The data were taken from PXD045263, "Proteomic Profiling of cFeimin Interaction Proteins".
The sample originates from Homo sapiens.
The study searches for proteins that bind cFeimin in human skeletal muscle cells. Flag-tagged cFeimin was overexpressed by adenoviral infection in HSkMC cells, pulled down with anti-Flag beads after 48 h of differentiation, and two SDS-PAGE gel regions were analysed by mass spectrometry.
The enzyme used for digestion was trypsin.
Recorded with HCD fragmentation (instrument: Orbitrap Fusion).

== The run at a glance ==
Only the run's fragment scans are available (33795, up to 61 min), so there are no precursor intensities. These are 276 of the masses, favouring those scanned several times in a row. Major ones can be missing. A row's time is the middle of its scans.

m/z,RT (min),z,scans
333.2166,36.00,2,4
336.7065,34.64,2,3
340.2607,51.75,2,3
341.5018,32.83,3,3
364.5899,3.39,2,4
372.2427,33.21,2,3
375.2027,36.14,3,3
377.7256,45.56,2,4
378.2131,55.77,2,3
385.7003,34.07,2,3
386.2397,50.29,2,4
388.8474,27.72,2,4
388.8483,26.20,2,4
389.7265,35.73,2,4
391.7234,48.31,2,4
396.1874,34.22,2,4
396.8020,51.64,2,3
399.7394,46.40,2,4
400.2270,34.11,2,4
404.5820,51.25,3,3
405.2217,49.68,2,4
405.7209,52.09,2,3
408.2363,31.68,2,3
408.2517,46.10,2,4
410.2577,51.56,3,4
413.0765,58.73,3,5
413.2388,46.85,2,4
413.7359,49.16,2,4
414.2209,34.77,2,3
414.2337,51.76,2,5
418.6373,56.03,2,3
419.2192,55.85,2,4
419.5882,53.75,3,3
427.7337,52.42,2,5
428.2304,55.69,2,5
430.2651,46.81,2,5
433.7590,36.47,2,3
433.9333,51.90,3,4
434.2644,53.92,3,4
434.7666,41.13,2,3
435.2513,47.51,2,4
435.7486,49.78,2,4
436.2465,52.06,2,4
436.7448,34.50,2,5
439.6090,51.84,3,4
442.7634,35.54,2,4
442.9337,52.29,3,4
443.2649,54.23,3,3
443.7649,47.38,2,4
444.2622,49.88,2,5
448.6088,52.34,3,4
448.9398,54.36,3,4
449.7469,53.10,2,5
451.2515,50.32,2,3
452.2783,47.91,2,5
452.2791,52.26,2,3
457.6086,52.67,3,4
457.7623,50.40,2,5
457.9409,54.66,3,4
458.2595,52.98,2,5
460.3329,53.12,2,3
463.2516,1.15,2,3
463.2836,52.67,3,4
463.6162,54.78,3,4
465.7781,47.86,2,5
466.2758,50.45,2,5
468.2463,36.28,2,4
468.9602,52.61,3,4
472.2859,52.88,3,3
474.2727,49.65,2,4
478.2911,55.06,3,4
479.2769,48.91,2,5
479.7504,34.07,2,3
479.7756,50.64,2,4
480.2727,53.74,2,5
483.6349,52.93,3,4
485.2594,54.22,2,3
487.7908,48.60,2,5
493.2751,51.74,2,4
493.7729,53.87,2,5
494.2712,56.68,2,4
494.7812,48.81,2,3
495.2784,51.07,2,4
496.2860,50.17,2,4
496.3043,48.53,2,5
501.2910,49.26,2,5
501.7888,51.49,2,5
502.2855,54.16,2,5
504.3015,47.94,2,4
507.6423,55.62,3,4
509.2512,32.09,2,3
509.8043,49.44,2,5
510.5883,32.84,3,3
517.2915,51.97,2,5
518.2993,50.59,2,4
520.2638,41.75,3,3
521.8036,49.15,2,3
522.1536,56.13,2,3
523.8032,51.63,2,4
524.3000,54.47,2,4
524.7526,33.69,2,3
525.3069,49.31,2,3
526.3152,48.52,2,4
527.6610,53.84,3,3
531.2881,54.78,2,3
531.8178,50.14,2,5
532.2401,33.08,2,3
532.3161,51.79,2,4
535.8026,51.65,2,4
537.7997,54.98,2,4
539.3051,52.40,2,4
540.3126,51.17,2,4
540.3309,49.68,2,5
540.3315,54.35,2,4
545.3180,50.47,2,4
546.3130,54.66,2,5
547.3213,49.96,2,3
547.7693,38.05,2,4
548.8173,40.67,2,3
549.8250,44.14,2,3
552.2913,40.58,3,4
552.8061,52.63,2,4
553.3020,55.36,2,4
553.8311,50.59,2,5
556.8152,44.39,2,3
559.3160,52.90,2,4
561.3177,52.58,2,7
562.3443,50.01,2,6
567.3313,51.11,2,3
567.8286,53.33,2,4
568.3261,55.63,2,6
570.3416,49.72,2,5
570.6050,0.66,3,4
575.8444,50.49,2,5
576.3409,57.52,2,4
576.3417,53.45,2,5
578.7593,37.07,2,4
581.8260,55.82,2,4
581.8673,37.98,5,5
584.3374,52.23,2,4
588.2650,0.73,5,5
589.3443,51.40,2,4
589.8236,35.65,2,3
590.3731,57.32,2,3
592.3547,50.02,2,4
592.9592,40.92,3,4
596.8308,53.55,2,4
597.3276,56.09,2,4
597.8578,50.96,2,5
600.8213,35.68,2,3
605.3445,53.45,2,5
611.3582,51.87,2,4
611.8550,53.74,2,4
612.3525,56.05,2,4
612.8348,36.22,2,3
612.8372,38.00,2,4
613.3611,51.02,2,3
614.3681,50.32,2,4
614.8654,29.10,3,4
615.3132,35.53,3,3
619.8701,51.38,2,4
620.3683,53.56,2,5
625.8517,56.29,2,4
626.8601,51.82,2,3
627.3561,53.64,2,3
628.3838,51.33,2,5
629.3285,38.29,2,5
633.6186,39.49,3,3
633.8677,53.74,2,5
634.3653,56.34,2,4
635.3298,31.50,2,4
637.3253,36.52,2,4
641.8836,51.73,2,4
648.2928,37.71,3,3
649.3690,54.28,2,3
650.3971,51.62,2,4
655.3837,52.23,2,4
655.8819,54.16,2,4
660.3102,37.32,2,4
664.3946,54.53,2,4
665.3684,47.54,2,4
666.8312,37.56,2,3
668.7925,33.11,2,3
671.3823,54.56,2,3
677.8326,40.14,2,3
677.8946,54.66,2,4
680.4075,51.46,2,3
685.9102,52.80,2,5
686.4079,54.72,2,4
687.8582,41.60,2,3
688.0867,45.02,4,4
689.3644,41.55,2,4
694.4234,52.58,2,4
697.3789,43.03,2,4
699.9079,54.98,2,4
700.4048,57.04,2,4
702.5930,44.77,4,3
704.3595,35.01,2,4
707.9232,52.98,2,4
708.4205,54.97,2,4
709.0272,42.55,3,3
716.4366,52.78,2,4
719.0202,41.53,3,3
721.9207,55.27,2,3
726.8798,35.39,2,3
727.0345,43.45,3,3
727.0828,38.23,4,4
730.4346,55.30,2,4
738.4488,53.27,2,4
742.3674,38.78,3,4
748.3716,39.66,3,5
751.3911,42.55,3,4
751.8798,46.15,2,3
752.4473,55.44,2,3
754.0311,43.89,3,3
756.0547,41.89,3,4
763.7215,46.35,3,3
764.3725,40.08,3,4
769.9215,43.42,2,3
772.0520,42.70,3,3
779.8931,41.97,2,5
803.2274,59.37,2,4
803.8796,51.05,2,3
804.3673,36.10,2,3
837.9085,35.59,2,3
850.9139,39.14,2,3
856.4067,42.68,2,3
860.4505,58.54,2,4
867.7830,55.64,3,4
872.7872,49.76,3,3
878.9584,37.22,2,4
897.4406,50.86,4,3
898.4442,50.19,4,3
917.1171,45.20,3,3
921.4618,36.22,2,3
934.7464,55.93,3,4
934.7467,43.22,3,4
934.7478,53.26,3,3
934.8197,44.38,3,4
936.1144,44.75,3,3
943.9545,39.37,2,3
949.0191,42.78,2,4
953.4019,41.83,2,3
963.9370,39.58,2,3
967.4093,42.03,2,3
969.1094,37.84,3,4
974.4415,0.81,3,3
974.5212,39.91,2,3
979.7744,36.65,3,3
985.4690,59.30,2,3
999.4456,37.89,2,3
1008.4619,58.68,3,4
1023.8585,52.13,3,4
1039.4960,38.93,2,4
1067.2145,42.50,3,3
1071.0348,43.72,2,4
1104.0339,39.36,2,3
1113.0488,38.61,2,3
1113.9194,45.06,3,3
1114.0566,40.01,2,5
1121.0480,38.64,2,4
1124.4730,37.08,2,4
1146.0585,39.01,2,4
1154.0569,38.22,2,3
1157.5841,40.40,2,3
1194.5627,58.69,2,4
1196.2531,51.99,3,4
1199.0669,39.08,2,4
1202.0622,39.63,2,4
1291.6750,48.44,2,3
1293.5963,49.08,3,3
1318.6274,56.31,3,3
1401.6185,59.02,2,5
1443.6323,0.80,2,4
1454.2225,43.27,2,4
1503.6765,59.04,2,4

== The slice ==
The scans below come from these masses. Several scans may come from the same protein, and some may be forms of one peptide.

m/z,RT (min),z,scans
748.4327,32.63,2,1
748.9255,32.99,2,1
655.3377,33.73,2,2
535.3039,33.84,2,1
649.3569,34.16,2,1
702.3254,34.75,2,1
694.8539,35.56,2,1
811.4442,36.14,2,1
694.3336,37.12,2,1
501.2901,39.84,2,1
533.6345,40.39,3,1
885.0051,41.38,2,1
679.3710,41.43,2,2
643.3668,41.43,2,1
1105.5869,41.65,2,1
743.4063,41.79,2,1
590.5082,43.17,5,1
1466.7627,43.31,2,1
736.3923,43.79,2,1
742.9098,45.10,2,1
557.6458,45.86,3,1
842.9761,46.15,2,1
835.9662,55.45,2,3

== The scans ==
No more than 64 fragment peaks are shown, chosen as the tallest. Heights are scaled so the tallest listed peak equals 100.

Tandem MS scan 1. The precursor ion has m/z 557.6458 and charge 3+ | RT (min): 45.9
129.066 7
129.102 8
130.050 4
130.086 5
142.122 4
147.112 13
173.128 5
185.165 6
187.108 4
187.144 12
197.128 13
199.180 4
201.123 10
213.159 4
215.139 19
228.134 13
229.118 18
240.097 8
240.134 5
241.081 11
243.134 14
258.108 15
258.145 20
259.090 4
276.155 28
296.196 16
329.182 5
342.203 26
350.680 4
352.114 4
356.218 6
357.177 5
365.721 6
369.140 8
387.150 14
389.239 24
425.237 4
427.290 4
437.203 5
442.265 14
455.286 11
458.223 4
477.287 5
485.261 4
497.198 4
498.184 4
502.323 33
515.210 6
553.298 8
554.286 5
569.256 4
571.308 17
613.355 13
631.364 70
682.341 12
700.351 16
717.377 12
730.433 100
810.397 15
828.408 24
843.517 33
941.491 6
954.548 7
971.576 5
Fragment annotation:
mz,ion
129.102,y1-H2O
130.086,y1-NH3
147.112,y1
173.128,int TV-CO
185.165,int IV-CO
187.144,a2
197.128,b2-H2O
201.123,int TV
213.159,int IV
215.139,b2
228.134,int VQ
229.118,int VE
240.097,int QE-H2O
241.081,int EE-H2O
243.134,int EL
258.108,int QE
258.145,y2-H2O
259.090,int EE
276.155,y2
296.196,b3-H2O
329.182,int TVQ
342.203,int IVE
356.218,int ELI
357.177,int VQE
365.721,y6^2
369.140,int QEE-H2O
387.150,int QEE
389.239,y3
425.237,b4-NH3
442.265,b4
455.286,int IVEL
458.223,int TVQE
477.287,y8-H2O^2
485.261,int ELIE
502.323,y4
515.210,int QEEQ
553.298,b5-H2O
554.286,b5-NH3
571.308,b5
613.355,y5-H2O
631.364,y5
682.341,b6-H2O
700.351,b6
730.433,y6
810.397,b7-H2O
828.408,b7
843.517,y7
941.491,b8
954.548,y8-NH3
971.576,y8
Possible identities: {"LTVQEEQIVELIEK": "very high"}
Protein: Kinesin-like protein KIF11 (KIF11, P52732)

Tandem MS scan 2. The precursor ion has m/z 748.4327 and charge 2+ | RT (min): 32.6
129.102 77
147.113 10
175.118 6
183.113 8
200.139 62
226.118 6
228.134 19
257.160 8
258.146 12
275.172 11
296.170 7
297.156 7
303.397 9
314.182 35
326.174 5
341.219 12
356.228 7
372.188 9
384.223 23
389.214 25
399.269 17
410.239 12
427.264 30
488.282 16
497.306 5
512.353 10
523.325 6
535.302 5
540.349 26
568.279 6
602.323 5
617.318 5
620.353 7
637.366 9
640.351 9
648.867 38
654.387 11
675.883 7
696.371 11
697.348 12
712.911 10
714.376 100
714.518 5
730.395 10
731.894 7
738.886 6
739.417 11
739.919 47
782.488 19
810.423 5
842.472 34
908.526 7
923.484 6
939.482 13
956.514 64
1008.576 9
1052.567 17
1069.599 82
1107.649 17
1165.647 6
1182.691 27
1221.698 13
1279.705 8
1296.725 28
Fragment annotation:
mz,ion
129.102,y1-H2O
147.113,y1
183.113,b2-NH3
200.139,b2
228.134,int NI
257.160,y2-H2O
258.146,y2-NH3
275.172,y2
296.170,b3-H2O
297.156,b3-NH3
314.182,b3
341.219,int NIL
356.228,int KNI
372.188,y3-NH3
389.214,y3
399.269,a4
410.239,b4-NH3
427.264,b4
488.282,y4
512.353,a5
523.325,b5-NH3
535.302,y9^2
540.349,b5
617.318,y5
637.366,b6-NH3
640.351,y11-NH3^2
648.867,y11^2
654.387,b6
696.371,y6-H2O
697.348,y6-NH3
712.911,y12^2
714.376,y6
739.919,parent-NH3^2
782.488,b7
842.472,y7
939.482,y8-NH3
956.514,y8
1008.576,b9
1052.567,y9-NH3
1069.599,y9
1107.649,b10
1165.647,y10-NH3
1182.691,y10
1221.698,b11
1279.705,y11-NH3
1296.725,y11
Possible identities: {"AKNILNKPEVNQK": "very high"}
Protein: Kinesin-like protein KIF11 (KIF11, P52732)

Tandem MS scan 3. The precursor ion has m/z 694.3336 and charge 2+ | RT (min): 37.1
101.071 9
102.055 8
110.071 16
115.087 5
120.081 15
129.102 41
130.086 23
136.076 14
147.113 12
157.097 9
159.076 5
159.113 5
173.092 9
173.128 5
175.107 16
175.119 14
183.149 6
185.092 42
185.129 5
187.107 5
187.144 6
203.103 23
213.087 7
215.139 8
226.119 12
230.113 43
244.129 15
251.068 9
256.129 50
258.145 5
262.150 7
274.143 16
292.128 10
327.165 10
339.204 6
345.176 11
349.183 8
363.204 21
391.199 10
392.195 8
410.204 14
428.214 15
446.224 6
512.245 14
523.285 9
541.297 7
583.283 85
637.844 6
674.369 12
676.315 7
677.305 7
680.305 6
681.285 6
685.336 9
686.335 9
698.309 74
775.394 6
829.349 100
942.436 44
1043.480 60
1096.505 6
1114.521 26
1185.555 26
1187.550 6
Fragment annotation:
mz,ion
136.076,imm. Y
173.092,int TA
175.107,a2
175.119,y1
185.092,b2-H2O
187.144,int TL-CO
203.103,b2
215.139,int TL
226.119,int TAA-H2O
244.129,int TAA
256.129,b3-H2O
262.150,y2
274.143,b3
327.165,b4-H2O
345.176,b4
349.183,y3
428.214,b5-H2O
446.224,b5
512.245,y4
541.297,b6-H2O
583.283,y5
680.305,y6-H2O
681.285,y6-NH3
698.309,y6
829.349,y7
942.436,y8
1043.480,y9
1096.505,y10-H2O
1114.521,y10
1185.555,y11
Possible identities: {"TTAATLMN[Deamidated]AYSSR": "very high"}
Protein: Kinesin-like protein KIF11 (KIF11, P52732)

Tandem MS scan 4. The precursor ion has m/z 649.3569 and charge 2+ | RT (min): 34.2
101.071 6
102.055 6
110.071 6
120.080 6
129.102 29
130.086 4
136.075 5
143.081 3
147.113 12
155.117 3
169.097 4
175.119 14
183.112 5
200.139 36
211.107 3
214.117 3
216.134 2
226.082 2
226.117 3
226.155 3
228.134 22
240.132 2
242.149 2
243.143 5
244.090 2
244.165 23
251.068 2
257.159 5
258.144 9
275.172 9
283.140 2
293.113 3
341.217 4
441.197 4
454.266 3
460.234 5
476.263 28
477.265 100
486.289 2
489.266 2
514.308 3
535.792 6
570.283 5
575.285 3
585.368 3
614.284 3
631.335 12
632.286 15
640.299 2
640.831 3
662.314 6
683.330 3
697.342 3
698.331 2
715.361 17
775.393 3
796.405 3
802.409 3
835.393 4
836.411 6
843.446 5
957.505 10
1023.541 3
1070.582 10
Relative to scan 2, the neutral mass is about 198.15 Da lighter. Recurring here: that scan's y1 and y2. Moved by the same mass: scan 2's b11 to 1023.541 (b9 here).
Fragment annotation:
mz,ion
101.071,imm. Q
102.055,imm. E
129.102,y1-H2O
130.086,y1-NH3
147.113,y1
200.139,a2
211.107,b2-NH3
228.134,b2
257.159,y2-H2O
258.144,y2-NH3
275.172,y2
341.217,b3
441.197,int PEVN[Deamidated]
454.266,int KPEV
489.266,y4
535.792,y9^2
697.342,y6-H2O
698.331,y6-NH3
715.361,y6
843.446,y7
957.505,y8
1023.541,b9
1070.582,y9
Possible identities: {"NILNKPEVN[Deamidated]QK": "very high"}
Protein: Kinesin-like protein KIF11 (KIF11, P52732)

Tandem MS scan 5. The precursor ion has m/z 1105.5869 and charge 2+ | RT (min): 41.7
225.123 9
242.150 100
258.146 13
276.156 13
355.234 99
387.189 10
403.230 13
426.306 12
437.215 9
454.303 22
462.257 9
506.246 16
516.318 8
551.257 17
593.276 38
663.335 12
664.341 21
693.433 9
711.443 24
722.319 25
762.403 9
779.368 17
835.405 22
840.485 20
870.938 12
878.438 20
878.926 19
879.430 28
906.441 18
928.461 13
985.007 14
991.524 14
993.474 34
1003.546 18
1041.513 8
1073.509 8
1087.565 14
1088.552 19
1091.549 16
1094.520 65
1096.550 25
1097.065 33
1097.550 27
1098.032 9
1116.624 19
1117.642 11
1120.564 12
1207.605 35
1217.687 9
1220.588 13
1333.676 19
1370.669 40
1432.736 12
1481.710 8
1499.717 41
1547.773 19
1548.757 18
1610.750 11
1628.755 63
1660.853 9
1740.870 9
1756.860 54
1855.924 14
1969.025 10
Fragment annotation:
mz,ion
225.123,b2-NH3
242.150,b2
258.146,y2-H2O
276.156,y2
355.234,b3
387.189,y3-H2O
426.306,a4
454.303,b4
506.246,y4
593.276,y5
693.433,b6-H2O
711.443,b6
722.319,y6
835.405,y7
840.485,b7
878.926,y15^2
879.430,y15^2+i
906.441,y8
928.461,y16^2
985.007,y17^2
993.474,y9
1003.546,b8
1094.520,y10
1097.065,parent-NH3^2
1116.624,b9
1207.605,y11
1217.687,b10
1370.669,y12
1481.710,y13-H2O
1499.717,y13
1610.750,y14-H2O
1628.755,y14
1756.860,y15
1855.924,y16
1969.025,y17
Possible identities: {"LQLVKEEYITSALESTEEK": "high"}
Protein: Kinesin-like protein KIF11 (KIF11, P52732)
Likely co-fragmented peptide: LGEHNIDVLEGNEQFINAAK (2+), giving y4 403.230, b4 437.215, y5 516.318, b5 551.257, b6 664.341, b7 779.368, b8 878.438, b9 991.524, y10 1091.549, b10 1120.564, y11 1220.588, y12 1333.676, y13 1432.736, y14 1547.773, y15 1660.853

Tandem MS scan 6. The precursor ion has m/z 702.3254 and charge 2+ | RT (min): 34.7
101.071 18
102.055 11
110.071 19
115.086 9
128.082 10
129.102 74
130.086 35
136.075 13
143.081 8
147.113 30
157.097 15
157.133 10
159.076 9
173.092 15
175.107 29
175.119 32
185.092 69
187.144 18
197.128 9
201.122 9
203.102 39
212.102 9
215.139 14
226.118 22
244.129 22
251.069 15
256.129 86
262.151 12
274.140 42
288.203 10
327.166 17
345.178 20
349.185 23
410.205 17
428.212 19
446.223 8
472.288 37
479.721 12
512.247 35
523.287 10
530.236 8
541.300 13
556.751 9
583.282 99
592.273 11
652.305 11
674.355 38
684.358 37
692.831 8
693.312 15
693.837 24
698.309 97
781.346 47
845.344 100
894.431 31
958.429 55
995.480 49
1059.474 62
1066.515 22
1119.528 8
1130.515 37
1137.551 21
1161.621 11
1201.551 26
Compared with scan 3, the neutral mass is about 15.98 Da heavier. Shared peaks include scan 3's b4, b5, y1, y2, y3, y4, y5 and y6. Moved by the same mass: scan 3's y7 to 845.344, y8 to 958.429, y9 to 1059.474, y10 to 1130.515, y11 to 1201.551.
Fragment annotation:
mz,ion
115.086,int AA-CO
136.075,imm. Y
143.081,int AA
173.092,int TA
175.107,a2
175.119,y1
185.092,b2-H2O
187.144,int TL-CO
197.128,int TL-H2O
203.102,b2
215.139,int TL
226.118,int TAA-H2O
244.129,int TAA
256.129,b3-H2O
262.151,y2
274.140,b3
327.166,b4-H2O
345.178,b4
349.185,y3
428.212,b5-H2O
446.223,b5
479.721,y8^2
512.247,y4
530.236,y9^2
541.300,b6-H2O
556.751,y10-H2O^2
583.282,y5
592.273,y11-H2O^2
698.309,y6
781.346,y7-CH4SO
845.344,y7
894.431,y8-CH4SO
958.429,y8
995.480,y9-CH4SO
1059.474,y9
1066.515,y10-CH4SO
1130.515,y10
1137.551,y11-CH4SO
1201.551,y11
Possible identities: {"TTAATLM[Oxidation]N[Deamidated]AYSSR": "very high"}
Protein: Kinesin-like protein KIF11 (KIF11, P52732)

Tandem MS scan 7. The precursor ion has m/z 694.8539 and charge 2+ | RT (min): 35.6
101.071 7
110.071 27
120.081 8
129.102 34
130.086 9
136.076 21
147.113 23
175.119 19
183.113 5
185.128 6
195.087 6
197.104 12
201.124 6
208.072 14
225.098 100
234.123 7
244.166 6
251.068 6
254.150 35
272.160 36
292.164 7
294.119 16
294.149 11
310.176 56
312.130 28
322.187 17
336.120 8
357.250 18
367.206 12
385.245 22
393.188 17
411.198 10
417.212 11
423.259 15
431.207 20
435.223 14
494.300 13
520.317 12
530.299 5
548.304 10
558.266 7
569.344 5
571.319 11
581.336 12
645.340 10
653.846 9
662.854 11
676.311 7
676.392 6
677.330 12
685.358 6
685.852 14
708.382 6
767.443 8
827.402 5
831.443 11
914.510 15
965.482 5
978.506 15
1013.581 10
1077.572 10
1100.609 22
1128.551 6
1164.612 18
Fragment annotation:
mz,ion
110.071,imm. H
120.081,imm. F
129.102,y1-H2O
130.086,y1-NH3
147.113,y1
197.104,a2
225.098,b2
294.119,b3-H2O
294.149,y2
312.130,b3
367.206,y3-CH4SO
393.188,b4-H2O
411.198,b4
431.207,y3
435.223,int FSVT
558.266,b5
581.336,y5-CH4SO
645.340,y5
662.854,parent-CH4SO^2
685.852,parent-H2O^2
767.443,y7-CH4SO
827.402,b8-H2O
831.443,y7
914.510,y8-CH4SO
978.506,y8
1013.581,y9-CH4SO
1077.572,y9
1100.609,y10-CH4SO
1164.612,y10
Possible identities: {"SHSVFSVTIHM[Oxidation]K": "very high"}
Protein: Kinesin-like protein KIF11 (KIF11, P52732)

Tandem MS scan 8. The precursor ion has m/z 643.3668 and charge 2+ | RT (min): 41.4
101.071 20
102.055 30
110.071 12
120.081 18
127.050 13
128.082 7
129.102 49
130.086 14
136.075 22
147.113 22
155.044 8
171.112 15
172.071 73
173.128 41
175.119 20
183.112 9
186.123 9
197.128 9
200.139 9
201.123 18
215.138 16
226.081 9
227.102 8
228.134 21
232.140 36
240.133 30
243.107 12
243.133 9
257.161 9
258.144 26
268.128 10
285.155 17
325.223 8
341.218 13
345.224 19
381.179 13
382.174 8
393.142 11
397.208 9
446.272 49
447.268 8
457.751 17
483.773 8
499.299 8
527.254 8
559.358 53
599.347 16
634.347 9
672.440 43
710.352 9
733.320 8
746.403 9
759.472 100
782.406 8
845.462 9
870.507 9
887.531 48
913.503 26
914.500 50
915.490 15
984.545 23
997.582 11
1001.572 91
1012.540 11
Fragment annotation:
mz,ion
101.071,imm. Q
155.044,b2-NH3
171.112,int LG
172.071,b2
173.128,int SL-CO
175.119,y1
183.112,int SL-H2O
197.128,int LT-H2O
200.139,int NI-CO
201.123,int SL
215.138,int LT
228.134,int NI
232.140,y2
243.107,int NQ
257.161,a3
268.128,b3-NH3
285.155,b3
345.224,y3
382.174,b4-NH3
446.272,y4
527.254,b5
559.358,y5
672.440,y6
710.352,b7-NH3
759.472,y7
870.507,y8-NH3
887.531,y8
984.545,y9-NH3
1001.572,y9
Possible identities: {"GNINQSLLTLGR": "very high"}
Protein: Kinesin-like protein KIF11 (KIF11, P52732)

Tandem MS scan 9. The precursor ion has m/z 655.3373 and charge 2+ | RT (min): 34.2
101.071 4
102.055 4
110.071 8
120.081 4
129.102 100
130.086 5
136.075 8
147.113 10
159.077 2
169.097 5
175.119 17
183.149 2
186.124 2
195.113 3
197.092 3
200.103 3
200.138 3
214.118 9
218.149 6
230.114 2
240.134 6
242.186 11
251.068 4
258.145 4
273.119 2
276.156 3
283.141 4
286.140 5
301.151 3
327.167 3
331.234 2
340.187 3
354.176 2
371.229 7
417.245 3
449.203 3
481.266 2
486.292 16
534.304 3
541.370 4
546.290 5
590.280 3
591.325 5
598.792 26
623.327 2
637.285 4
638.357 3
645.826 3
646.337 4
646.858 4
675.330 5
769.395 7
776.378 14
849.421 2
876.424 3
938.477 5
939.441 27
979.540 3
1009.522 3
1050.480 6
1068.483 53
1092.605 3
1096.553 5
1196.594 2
Fragment annotation:
mz,ion
102.055,imm. E
136.075,imm. Y
175.119,y1
242.186,b2
371.229,b3
417.245,y3
546.290,y4
590.280,y9-NH3^2
598.792,y9^2
675.330,y5
776.378,y6
939.441,y7
1050.480,y8-H2O
1068.483,y8
Possible identities: {"IKEYTEEIER": "very high"}
Protein: Kinesin-like protein KIF11 (KIF11, P52732)

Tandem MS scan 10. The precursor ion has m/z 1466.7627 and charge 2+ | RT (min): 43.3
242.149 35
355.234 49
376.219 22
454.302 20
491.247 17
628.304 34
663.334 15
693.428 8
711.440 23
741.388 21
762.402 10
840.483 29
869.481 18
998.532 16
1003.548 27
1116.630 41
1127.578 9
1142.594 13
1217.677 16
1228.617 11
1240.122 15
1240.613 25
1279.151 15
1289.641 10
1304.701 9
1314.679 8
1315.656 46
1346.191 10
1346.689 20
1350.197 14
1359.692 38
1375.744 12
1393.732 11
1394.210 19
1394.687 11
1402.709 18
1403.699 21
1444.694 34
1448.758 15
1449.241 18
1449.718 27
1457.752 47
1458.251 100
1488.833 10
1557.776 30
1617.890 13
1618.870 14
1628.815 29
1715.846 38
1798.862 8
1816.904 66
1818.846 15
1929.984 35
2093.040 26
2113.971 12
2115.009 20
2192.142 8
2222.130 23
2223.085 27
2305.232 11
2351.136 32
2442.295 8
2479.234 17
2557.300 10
Relative to scan 5, the neutral mass is about 722.35 Da heavier. Shared peaks include scan 5's b2, b3, b4, b6, b7, b8, b9 and b10. Moved by the same mass: scan 5's y4 to 1228.617 (y11 here), y5 to 1315.656 (y12 here), y6 to 1444.694 (y13 here), y7 to 1557.776 (y14 here), y8 to 1628.815 (y15 here).
Fragment annotation:
mz,ion
242.149,b2
355.234,b3
376.219,y4
454.302,b4
491.247,y5
628.304,y6
693.428,b6-H2O
711.440,b6
741.388,y7
840.483,b7
869.481,y8
998.532,y9
1003.548,b8
1116.630,b9
1127.578,y10
1217.677,b10
1228.617,y11
1240.122,y22^2
1240.613,y22^2+i
1279.151,b22^2
1289.641,y23^2
1304.701,b11
1314.679,b23^2
1315.656,y12
1346.191,y24^2
1346.689,y24^2+i
1350.197,b24^2
1375.744,b12
1393.732,b25^2
1444.694,y13
1457.752,parent-H2O^2
1458.251,parent-NH3^2
1488.833,b13
1557.776,y14
1617.890,b14
1628.815,y15
1715.846,y16
1798.862,y17-H2O
1816.904,y17
1929.984,y18
2093.040,y19
2192.142,b19
2305.232,b20
2351.136,y21
2442.295,b21
2479.234,y22
2557.300,b22
Possible identities: {"LQLVKEEYITSALESTEEKLHDAASK": "very high"}
Protein: Kinesin-like protein KIF11 (KIF11, P52732)

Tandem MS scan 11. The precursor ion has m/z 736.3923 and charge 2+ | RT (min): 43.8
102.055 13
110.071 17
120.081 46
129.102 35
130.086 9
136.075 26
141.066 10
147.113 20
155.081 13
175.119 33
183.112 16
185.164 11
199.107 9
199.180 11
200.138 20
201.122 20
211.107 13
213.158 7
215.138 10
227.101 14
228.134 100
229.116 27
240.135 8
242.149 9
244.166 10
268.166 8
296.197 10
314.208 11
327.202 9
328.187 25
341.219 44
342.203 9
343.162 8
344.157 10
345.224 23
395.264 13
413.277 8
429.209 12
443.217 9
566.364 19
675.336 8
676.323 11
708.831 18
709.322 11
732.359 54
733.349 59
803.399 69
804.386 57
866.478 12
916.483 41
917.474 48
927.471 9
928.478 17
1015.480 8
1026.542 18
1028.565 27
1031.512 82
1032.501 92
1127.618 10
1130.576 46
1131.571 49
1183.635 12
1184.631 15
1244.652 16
Fragment annotation:
mz,ion
102.055,imm. E
175.119,y1
200.138,a2
211.107,b2-NH3
228.134,b2
242.149,int LAG
327.202,int NLV
328.187,int LVD
341.219,b3
345.224,y3
676.323,y6
733.349,y7
804.386,y8
866.478,b9-NH3
917.474,y9
1015.480,y10-NH3
1032.501,y10
1131.571,y11
1244.652,y12
Possible identities: {"LNLVDLAGSEN[Deamidated]IGR": "high"}
Protein: Kinesin-like protein KIF11 (KIF11, P52732)

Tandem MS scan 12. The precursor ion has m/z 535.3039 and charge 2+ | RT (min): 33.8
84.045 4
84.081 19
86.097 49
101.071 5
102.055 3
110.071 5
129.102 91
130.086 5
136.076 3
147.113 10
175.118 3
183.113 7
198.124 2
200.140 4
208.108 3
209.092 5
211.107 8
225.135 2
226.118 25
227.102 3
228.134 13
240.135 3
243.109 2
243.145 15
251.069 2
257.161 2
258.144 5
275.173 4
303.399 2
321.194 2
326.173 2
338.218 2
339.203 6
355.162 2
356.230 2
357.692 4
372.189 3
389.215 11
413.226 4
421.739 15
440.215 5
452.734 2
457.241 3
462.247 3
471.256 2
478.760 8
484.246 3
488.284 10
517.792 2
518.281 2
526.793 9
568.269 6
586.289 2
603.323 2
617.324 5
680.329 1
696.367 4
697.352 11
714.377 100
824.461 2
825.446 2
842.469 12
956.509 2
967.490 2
Against scan 2, this peptide measures about 426.26 Da lighter. The peaks in common include scan 2's y1, y2, y3, y4, y5, y6, y7 and y8. Moved by the same mass: scan 2's b6 to 228.134 (b2 here), b7 to 356.230 (b3 here).
Fragment annotation:
mz,ion
84.045,imm. E-H2O
84.081,imm. K-NH3
86.097,imm. L/I
101.071,imm. Q
102.055,imm. E
129.102,y1-H2O
130.086,y1-NH3
147.113,y1
200.140,a2
209.092,int PE-H2O
211.107,b2-NH3
227.102,int PE
228.134,b2
243.109,int NQ
243.145,int NK
257.161,y2-H2O
258.144,y2-NH3
275.173,y2
326.173,int PEV
338.218,b3-H2O
339.203,b3-NH3
356.230,b3
357.692,y6^2
372.189,y3-NH3
389.215,y3
413.226,y7-NH3^2
421.739,y7^2
440.215,int PEVN
462.247,b8^2
471.256,y4-NH3
478.760,y8^2
488.284,y4
526.793,parent-NH3^2
568.269,int PEVNQ
617.324,y5
696.367,y6-H2O
697.352,y6-NH3
714.377,y6
824.461,y7-H2O
825.446,y7-NH3
842.469,y7
956.509,y8
Possible identities: {"LNKPEVNQK": "very high"}
Protein: Kinesin-like protein KIF11 (KIF11, P52732)

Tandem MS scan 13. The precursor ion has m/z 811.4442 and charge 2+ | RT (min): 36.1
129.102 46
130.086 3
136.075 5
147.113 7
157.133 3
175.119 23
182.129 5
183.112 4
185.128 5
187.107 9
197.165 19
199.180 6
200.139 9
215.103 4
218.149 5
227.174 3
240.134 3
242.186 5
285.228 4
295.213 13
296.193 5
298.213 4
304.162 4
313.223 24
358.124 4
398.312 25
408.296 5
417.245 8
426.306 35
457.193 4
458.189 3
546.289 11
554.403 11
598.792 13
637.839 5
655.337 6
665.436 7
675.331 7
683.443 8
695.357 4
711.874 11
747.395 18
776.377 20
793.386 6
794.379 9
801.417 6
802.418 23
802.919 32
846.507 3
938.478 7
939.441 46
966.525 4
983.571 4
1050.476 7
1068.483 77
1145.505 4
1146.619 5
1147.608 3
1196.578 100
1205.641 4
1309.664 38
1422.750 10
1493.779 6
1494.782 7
Compared with scan 9, this peptide measures about 312.21 Da heavier. Recurring here: that scan's y1, y3, y4, y5, y6, y7, y8 and y9^2. Moved by the same mass: scan 9's b2 to 554.403 (b5 here), b3 to 683.443 (b6 here).
Fragment annotation:
mz,ion
136.075,imm. Y
157.133,int AL-CO
175.119,y1
182.129,b2-H2O
183.112,b2-NH3
185.128,int AL
199.180,int LI-CO
200.139,b2
227.174,int LI
242.186,int IK
285.228,a3
295.213,b3-H2O
296.193,b3-NH3
298.213,int ALI
304.162,y2
313.223,b3
398.312,a4
408.296,b4-H2O
417.245,y3
426.306,b4
546.289,y4
554.403,b5
598.792,y9^2
655.337,y10^2
665.436,b6-H2O
675.331,y5
683.443,b6
711.874,y11^2
747.395,y12^2
776.377,y6
846.507,b7
939.441,y7
1050.476,y8-H2O
1068.483,y8
1196.578,y9
1205.641,b10
1309.664,y10
1422.750,y11
1493.779,y12
1494.782,y12+i
Possible identities: {"KALIKEYTEEIER": "very high"}
Protein: Kinesin-like protein KIF11 (KIF11, P52732)

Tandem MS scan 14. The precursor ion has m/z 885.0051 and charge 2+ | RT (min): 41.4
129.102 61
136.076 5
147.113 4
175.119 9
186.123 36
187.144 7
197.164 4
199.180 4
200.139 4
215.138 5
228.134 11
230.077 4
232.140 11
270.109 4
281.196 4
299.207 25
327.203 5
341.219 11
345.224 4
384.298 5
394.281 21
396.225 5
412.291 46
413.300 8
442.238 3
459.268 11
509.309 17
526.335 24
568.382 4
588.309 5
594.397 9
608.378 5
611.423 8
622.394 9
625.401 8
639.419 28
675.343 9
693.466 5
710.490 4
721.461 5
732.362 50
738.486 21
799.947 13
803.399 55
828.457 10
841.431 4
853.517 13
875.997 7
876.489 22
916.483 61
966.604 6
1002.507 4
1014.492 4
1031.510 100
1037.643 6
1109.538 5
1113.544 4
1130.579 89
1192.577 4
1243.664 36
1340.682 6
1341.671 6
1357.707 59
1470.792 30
Fragment annotation:
mz,ion
175.119,y1
186.123,int GK
200.139,int LN-CO
228.134,int LN
232.140,y2
281.196,b3-H2O
299.207,b3
327.203,int NLV
341.219,int LNL
345.224,y3
384.298,a4
394.281,b4-H2O
412.291,b4
442.238,y4-NH3
459.268,y4
509.309,b5-NH3
526.335,b5
588.309,y5
611.423,a6
622.394,b6-NH3
639.419,b6
675.343,y6
710.490,a7
721.461,b7-NH3
732.362,y7
738.486,b7
799.947,y15^2
803.399,y8
828.457,y16^2
853.517,b8
875.997,parent-H2O^2
876.489,parent-NH3^2
916.483,y9
966.604,b9
1014.492,y10-NH3
1031.510,y10
1037.643,b10
1113.544,y11-NH3
1130.579,y11
1243.664,y12
1340.682,y13-NH3
1357.707,y13
1470.792,y14
Possible identities: {"IGKLNLVDLAGSENIGR": "very high"}
Protein: Kinesin-like protein KIF11 (KIF11, P52732)

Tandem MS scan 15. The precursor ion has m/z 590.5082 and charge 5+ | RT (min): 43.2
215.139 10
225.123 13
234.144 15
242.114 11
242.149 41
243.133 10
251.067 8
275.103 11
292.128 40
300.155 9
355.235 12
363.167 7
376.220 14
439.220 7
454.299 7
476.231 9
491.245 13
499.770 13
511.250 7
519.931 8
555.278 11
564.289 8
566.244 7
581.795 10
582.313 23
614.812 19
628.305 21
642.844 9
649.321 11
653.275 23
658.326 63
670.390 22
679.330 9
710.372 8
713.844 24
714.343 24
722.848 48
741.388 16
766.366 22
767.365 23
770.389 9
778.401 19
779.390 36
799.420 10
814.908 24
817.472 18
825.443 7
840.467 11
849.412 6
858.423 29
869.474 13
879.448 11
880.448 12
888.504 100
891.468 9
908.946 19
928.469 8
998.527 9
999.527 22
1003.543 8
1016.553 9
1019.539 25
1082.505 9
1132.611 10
Fragment annotation: none
Possible identities: none found

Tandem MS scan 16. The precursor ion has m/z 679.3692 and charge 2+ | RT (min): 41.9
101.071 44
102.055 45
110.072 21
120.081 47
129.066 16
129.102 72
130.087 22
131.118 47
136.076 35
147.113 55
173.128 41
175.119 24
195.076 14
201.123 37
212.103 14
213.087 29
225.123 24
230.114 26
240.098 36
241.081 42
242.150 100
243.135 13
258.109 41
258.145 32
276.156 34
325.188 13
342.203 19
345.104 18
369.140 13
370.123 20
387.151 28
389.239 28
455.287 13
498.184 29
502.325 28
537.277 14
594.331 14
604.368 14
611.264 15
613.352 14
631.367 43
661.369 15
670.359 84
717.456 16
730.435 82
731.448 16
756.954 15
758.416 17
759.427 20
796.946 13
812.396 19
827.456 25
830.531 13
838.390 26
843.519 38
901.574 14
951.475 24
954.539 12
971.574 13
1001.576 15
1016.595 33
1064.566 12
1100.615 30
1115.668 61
Relative to scan 1, this peptide measures about 313.19 Da lighter. Shared peaks include that scan's y1, y2, y3, y4, y5, y6, y7 and y8. Shifted by that mass: scan 1's b5 to 258.109 (b2 here), b6 to 387.151 (b3 here).
Fragment annotation:
mz,ion
101.071,a1
102.055,imm. E
129.102,y1-H2O
130.087,y1-NH3
147.113,y1
225.123,int EL-H2O
230.114,a2
240.098,b2-H2O
241.081,b2-NH3
242.150,int QI
243.135,int EL
258.109,b2
258.145,y2-H2O
276.156,y2
342.203,int IVE
369.140,b3-H2O
370.123,b3-NH3
387.151,b3
389.239,y3
455.287,int IVEL
498.184,b4-NH3
502.325,y4
611.264,b5-NH3
613.352,y5-H2O
631.367,y5
670.359,parent-H2O^2
730.435,y6
838.390,b7-H2O
843.519,y7
951.475,b8-H2O
971.574,y8
1064.566,b9-H2O
1100.615,y9
Possible identities: {"QEEQIVELIEK": "very high"}
Protein: Kinesin-like protein KIF11 (KIF11, P52732)

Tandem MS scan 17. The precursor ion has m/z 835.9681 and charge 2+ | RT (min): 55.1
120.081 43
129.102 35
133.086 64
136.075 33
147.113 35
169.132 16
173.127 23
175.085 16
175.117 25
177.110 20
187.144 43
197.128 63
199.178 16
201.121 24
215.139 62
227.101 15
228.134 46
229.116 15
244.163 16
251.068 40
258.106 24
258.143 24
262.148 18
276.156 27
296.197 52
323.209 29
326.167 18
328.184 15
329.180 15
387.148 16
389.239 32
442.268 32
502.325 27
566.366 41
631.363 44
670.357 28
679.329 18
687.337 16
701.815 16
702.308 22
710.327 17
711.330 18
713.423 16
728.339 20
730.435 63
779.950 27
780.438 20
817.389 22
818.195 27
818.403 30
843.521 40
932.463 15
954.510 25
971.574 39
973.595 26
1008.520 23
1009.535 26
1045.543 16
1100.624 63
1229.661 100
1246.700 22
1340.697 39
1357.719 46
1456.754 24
The same neutral mass as scan 1, at another charge, but 9 min later. The peaks in common include that scan's y1, y2, y3, y4, y5, y6, y7 and y8.
Fragment annotation:
mz,ion
129.102,y1-H2O
147.113,y1
173.127,int TV-CO
187.144,a2
197.128,b2-H2O
201.121,int TV
215.139,b2
228.134,int VQ
229.116,int VE
258.106,int QE
258.143,y2-H2O
276.156,y2
296.197,b3-H2O
329.180,int TVQ
387.148,int QEE
389.239,y3
442.268,b4
502.325,y4
631.363,y5
670.357,y11-H2O^2
730.435,y6
843.521,y7
971.574,y8
1100.624,y9
1229.661,y10
1340.697,y11-NH3
1357.719,y11
Possible identities: {"LTVQEEQIVELIEK": "very high"}
Protein: Kinesin-like protein KIF11 (KIF11, P52732)

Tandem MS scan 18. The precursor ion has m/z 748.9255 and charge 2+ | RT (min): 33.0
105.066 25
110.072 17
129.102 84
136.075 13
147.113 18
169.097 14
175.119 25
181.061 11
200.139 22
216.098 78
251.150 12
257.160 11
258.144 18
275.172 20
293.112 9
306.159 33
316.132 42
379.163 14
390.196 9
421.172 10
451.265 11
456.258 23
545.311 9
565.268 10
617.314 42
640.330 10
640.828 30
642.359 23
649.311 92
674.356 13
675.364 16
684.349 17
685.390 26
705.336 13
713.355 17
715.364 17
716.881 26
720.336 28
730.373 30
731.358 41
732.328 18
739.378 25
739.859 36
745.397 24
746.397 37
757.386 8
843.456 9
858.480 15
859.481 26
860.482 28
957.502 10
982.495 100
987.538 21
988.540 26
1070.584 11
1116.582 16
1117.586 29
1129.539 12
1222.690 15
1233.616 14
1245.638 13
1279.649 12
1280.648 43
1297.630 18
Against scan 2, the neutral mass is about 0.99 Da heavier. Shared peaks include that scan's b2, y1 and y2. Moved by the same mass: scan 2's b11 to 1222.690, y3 to 390.196, y6 to 715.364, y7 to 843.456, y8 to 957.502.
Fragment annotation:
mz,ion
129.102,y1-H2O
147.113,y1
200.139,b2
257.160,y2-H2O
258.144,y2-NH3
275.172,y2
390.196,y3
715.364,y6
843.456,y7
957.502,y8
1070.584,y9
1222.690,b11
Possible identities: {"AKNILNKPEVN[Deamidated]QK": "high"}
Protein: Kinesin-like protein KIF11 (KIF11, P52732)

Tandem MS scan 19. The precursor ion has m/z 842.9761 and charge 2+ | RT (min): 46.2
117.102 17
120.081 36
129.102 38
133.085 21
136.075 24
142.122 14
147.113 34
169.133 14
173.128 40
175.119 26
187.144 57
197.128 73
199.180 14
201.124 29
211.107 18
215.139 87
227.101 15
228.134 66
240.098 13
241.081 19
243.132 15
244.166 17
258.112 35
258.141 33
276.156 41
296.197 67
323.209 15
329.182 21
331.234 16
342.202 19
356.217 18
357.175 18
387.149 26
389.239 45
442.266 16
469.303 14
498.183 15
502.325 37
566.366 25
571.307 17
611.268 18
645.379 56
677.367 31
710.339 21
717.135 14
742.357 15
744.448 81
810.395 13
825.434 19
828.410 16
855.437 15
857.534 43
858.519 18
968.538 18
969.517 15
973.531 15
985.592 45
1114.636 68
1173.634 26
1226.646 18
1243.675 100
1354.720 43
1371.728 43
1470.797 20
Relative to scan 17, this peptide measures about 14.02 Da heavier. Recurring here: scan 17's b2, b4, y1, y2, y3 and y4. Moved by the same mass: that scan's y5 to 645.379, y6 to 744.448, y7 to 857.534, y8 to 985.592, y9 to 1114.636.
Fragment annotation:
mz,ion
129.102,y1-H2O
147.113,y1
173.128,int TV-CO
187.144,a2
197.128,b2-H2O
201.124,int TV
215.139,b2
228.134,int VQ
243.132,int VE[Methyl]
276.156,y2
296.197,b3-H2O
329.182,int TVQ
356.217,int IVE[Methyl]
357.175,int VQE
387.149,int QEE
389.239,y3
442.266,b4
469.303,int IVE[Methyl]L
502.325,y4
571.307,b5
645.379,y5
677.367,y11-H2O^2
744.448,y6
810.395,b7-H2O
828.410,b7
857.534,y7
985.592,y8
1114.636,y9
1226.646,y10-NH3
1243.675,y10
1354.720,y11-NH3
1371.728,y11
1470.797,y12
Possible identities: {"LTVQEEQIVE[Methyl]LIEK": "high"}
Protein: Kinesin-like protein KIF11 (KIF11, P52732)

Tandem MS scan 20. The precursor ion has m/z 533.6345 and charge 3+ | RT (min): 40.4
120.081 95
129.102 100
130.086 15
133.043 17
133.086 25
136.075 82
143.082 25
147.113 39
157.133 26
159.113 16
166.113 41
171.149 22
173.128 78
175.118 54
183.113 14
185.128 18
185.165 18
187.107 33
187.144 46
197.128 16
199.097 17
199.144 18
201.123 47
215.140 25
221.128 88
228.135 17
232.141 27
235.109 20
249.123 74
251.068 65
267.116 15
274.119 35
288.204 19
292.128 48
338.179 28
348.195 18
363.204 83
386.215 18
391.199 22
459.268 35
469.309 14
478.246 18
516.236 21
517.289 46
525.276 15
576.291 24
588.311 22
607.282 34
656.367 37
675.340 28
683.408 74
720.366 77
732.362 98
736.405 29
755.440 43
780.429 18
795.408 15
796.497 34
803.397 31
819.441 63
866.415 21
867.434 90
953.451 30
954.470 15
Compared with scan 14, this peptide measures about 170.11 Da lighter. Recurring here: scan 14's y1, y2, y4, y5, y6, y7 and y8. Shifted by that mass: scan 14's b6 to 469.309 (b4 here), b8 to 683.408 (b6 here), b9 to 796.497 (b7 here).
Fragment annotation:
mz,ion
175.118,y1
232.141,y2
338.179,y6^2
459.268,y4
469.309,b4
588.311,y5
675.340,y6
683.408,b6
732.362,y7
796.497,b7
803.397,y8
Possible identities: {"KLNLVDLAGSENIGR": "very high"}
Protein: Kinesin-like protein KIF11 (KIF11, P52732)

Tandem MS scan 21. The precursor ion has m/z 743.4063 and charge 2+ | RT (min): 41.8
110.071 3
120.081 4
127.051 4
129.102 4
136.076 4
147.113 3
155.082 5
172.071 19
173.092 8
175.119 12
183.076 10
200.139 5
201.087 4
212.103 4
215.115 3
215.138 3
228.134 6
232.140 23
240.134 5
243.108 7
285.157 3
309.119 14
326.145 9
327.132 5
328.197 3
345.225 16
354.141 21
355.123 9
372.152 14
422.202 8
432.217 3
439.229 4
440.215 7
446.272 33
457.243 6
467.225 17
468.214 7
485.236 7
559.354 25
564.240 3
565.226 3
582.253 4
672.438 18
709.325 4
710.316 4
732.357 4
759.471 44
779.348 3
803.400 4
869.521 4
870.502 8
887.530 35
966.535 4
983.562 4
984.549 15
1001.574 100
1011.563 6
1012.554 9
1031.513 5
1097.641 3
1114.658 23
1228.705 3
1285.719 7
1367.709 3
Against scan 8, this peptide measures about 200.08 Da heavier. Recurring here: that scan's y2, y3, y4, y5, y6, y7, y8 and y9. Moved by the same mass: scan 8's b2 to 372.152 (b4 here), b3 to 485.236 (b5 here).
Fragment annotation:
mz,ion
172.071,int GN
173.092,a2
175.119,y1
183.076,b2-H2O
200.139,int NI-CO
201.087,b2
215.115,y2-NH3
215.138,int LT
228.134,int NI
232.140,y2
243.108,int NQ
285.157,int GNI
328.197,y3-NH3
345.225,y3
354.141,b4-H2O
355.123,b4-NH3
372.152,b4
446.272,y4
457.243,a5
467.225,b5-H2O
485.236,b5
559.354,y5
582.253,b6-NH3
672.438,y6
709.325,b7-H2O
710.316,b7-NH3
759.471,y7
869.521,y8-H2O
870.502,y8-NH3
887.530,y8
983.562,y9-H2O
984.549,y9-NH3
1001.574,y9
1114.658,y10
1228.705,y11
1285.719,y12
Possible identities: {"EAGNINQSLLTLGR": "very high"}
Protein: Kinesin-like protein KIF11 (KIF11, P52732)

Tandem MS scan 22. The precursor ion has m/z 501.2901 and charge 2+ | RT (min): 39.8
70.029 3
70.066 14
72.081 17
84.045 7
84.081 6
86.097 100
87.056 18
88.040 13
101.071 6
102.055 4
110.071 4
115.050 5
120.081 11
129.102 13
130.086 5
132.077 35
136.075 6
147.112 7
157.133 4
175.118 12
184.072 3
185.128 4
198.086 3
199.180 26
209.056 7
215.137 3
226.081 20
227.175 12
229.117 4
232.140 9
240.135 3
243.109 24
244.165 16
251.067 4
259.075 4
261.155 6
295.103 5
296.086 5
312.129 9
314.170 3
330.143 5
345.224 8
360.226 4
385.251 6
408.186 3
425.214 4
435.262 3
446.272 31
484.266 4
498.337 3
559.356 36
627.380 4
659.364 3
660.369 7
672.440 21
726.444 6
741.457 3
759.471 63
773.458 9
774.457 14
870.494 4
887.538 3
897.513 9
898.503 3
Relative to scan 8, this peptide measures about 284.15 Da lighter. Shared peaks include scan 8's y1, y2, y3, y4, y5, y6, y7 and y8.
Fragment annotation:
mz,ion
84.045,imm. Q-NH3
86.097,imm. L/I
87.056,a1
101.071,imm. Q
175.118,y1
199.180,int LL-CO
215.137,int LT
226.081,b2-NH3
227.175,int LL
232.140,y2
243.109,b2
312.129,b3-H2O
330.143,b3
345.224,y3
425.214,b4-H2O
435.262,y8-H2O^2
446.272,y4
559.356,y5
672.440,y6
741.457,y7-H2O
759.471,y7
887.538,y8
Possible identities: {"NQSLLTLGR": "very high"}
Protein: Kinesin-like protein KIF11 (KIF11, P52732)

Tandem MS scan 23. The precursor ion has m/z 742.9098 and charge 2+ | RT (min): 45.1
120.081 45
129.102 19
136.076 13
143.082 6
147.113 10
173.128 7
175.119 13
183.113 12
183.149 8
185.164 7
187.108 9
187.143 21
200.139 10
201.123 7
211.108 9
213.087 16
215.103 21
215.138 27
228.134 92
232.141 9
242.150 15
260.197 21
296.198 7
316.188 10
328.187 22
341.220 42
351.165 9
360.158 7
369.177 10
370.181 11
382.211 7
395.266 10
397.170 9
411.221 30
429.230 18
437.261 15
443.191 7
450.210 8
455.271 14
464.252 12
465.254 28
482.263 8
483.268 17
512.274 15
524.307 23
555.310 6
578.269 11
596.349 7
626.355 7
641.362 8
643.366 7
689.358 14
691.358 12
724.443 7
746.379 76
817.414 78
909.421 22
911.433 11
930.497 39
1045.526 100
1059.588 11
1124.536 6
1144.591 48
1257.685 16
Against scan 11, the neutral mass is about 13.04 Da heavier. The peaks in common include that scan's b2, b3 and y1. Moved by the same mass: scan 11's y6 to 689.358, y7 to 746.379, y8 to 817.414, y9 to 930.497, y10 to 1045.526.
Fragment annotation:
mz,ion
175.119,y1
187.108,int VD-CO
200.139,a2
211.108,b2-NH3
215.103,int VD
228.134,b2
232.141,y2
242.150,int LAG
328.187,int LVD
341.220,b3
555.310,b5
689.358,y6
746.379,y7
817.414,y8
930.497,y9
1045.526,y10
1144.591,y11
1257.685,y12
Possible identities: {"LNLVDLAGSE[Methyl]NIGR": "high"}
Protein: Kinesin-like protein KIF11 (KIF11, P52732)

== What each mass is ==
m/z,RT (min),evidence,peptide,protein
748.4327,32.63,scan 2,AKNILNKPEVNQK,KIF11
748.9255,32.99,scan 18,AKNILNKPEVN[Deamidated]QK,KIF11
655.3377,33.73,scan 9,IKEYTEEIER,KIF11
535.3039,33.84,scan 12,LNKPEVNQK,KIF11
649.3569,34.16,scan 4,NILNKPEVN[Deamidated]QK,KIF11
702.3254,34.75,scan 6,TTAATLM[Oxidation]N[Deamidated]AYSSR,KIF11
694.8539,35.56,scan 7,SHSVFSVTIHM[Oxidation]K,KIF11
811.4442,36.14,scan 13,KALIKEYTEEIER,KIF11
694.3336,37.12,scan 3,TTAATLMN[Deamidated]AYSSR,KIF11
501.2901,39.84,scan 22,NQSLLTLGR,KIF11
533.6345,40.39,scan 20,KLNLVDLAGSENIGR,KIF11
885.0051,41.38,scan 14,IGKLNLVDLAGSENIGR,KIF11
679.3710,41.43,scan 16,QEEQIVELIEK,KIF11
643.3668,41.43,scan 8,GNINQSLLTLGR,KIF11
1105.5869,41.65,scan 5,LQLVKEEYITSALESTEEK,KIF11
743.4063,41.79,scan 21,EAGNINQSLLTLGR,KIF11
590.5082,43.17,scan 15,no label,-
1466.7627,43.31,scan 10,LQLVKEEYITSALESTEEKLHDAASK,KIF11
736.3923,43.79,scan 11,LNLVDLAGSEN[Deamidated]IGR,KIF11
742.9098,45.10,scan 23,LNLVDLAGSE[Methyl]NIGR,KIF11
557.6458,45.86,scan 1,LTVQEEQIVELIEK,KIF11
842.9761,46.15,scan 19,LTVQEEQIVE[Methyl]LIEK,KIF11
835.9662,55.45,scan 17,LTVQEEQIVELIEK,KIF11

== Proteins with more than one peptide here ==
- Scans 1, 2, 3, 4, 5, 6, 7, 8, 9, 10, 11, 12, 13, 14, 16, 17, 18, 19, 20, 21, 22 and 23: 17 peptides of Kinesin-like protein KIF11 (KIF11, P52732). These scans cover residues 222-246, 258-274, 284-297, 356-368, 372-384, 412-425 and 473-498 of its 1056 residues.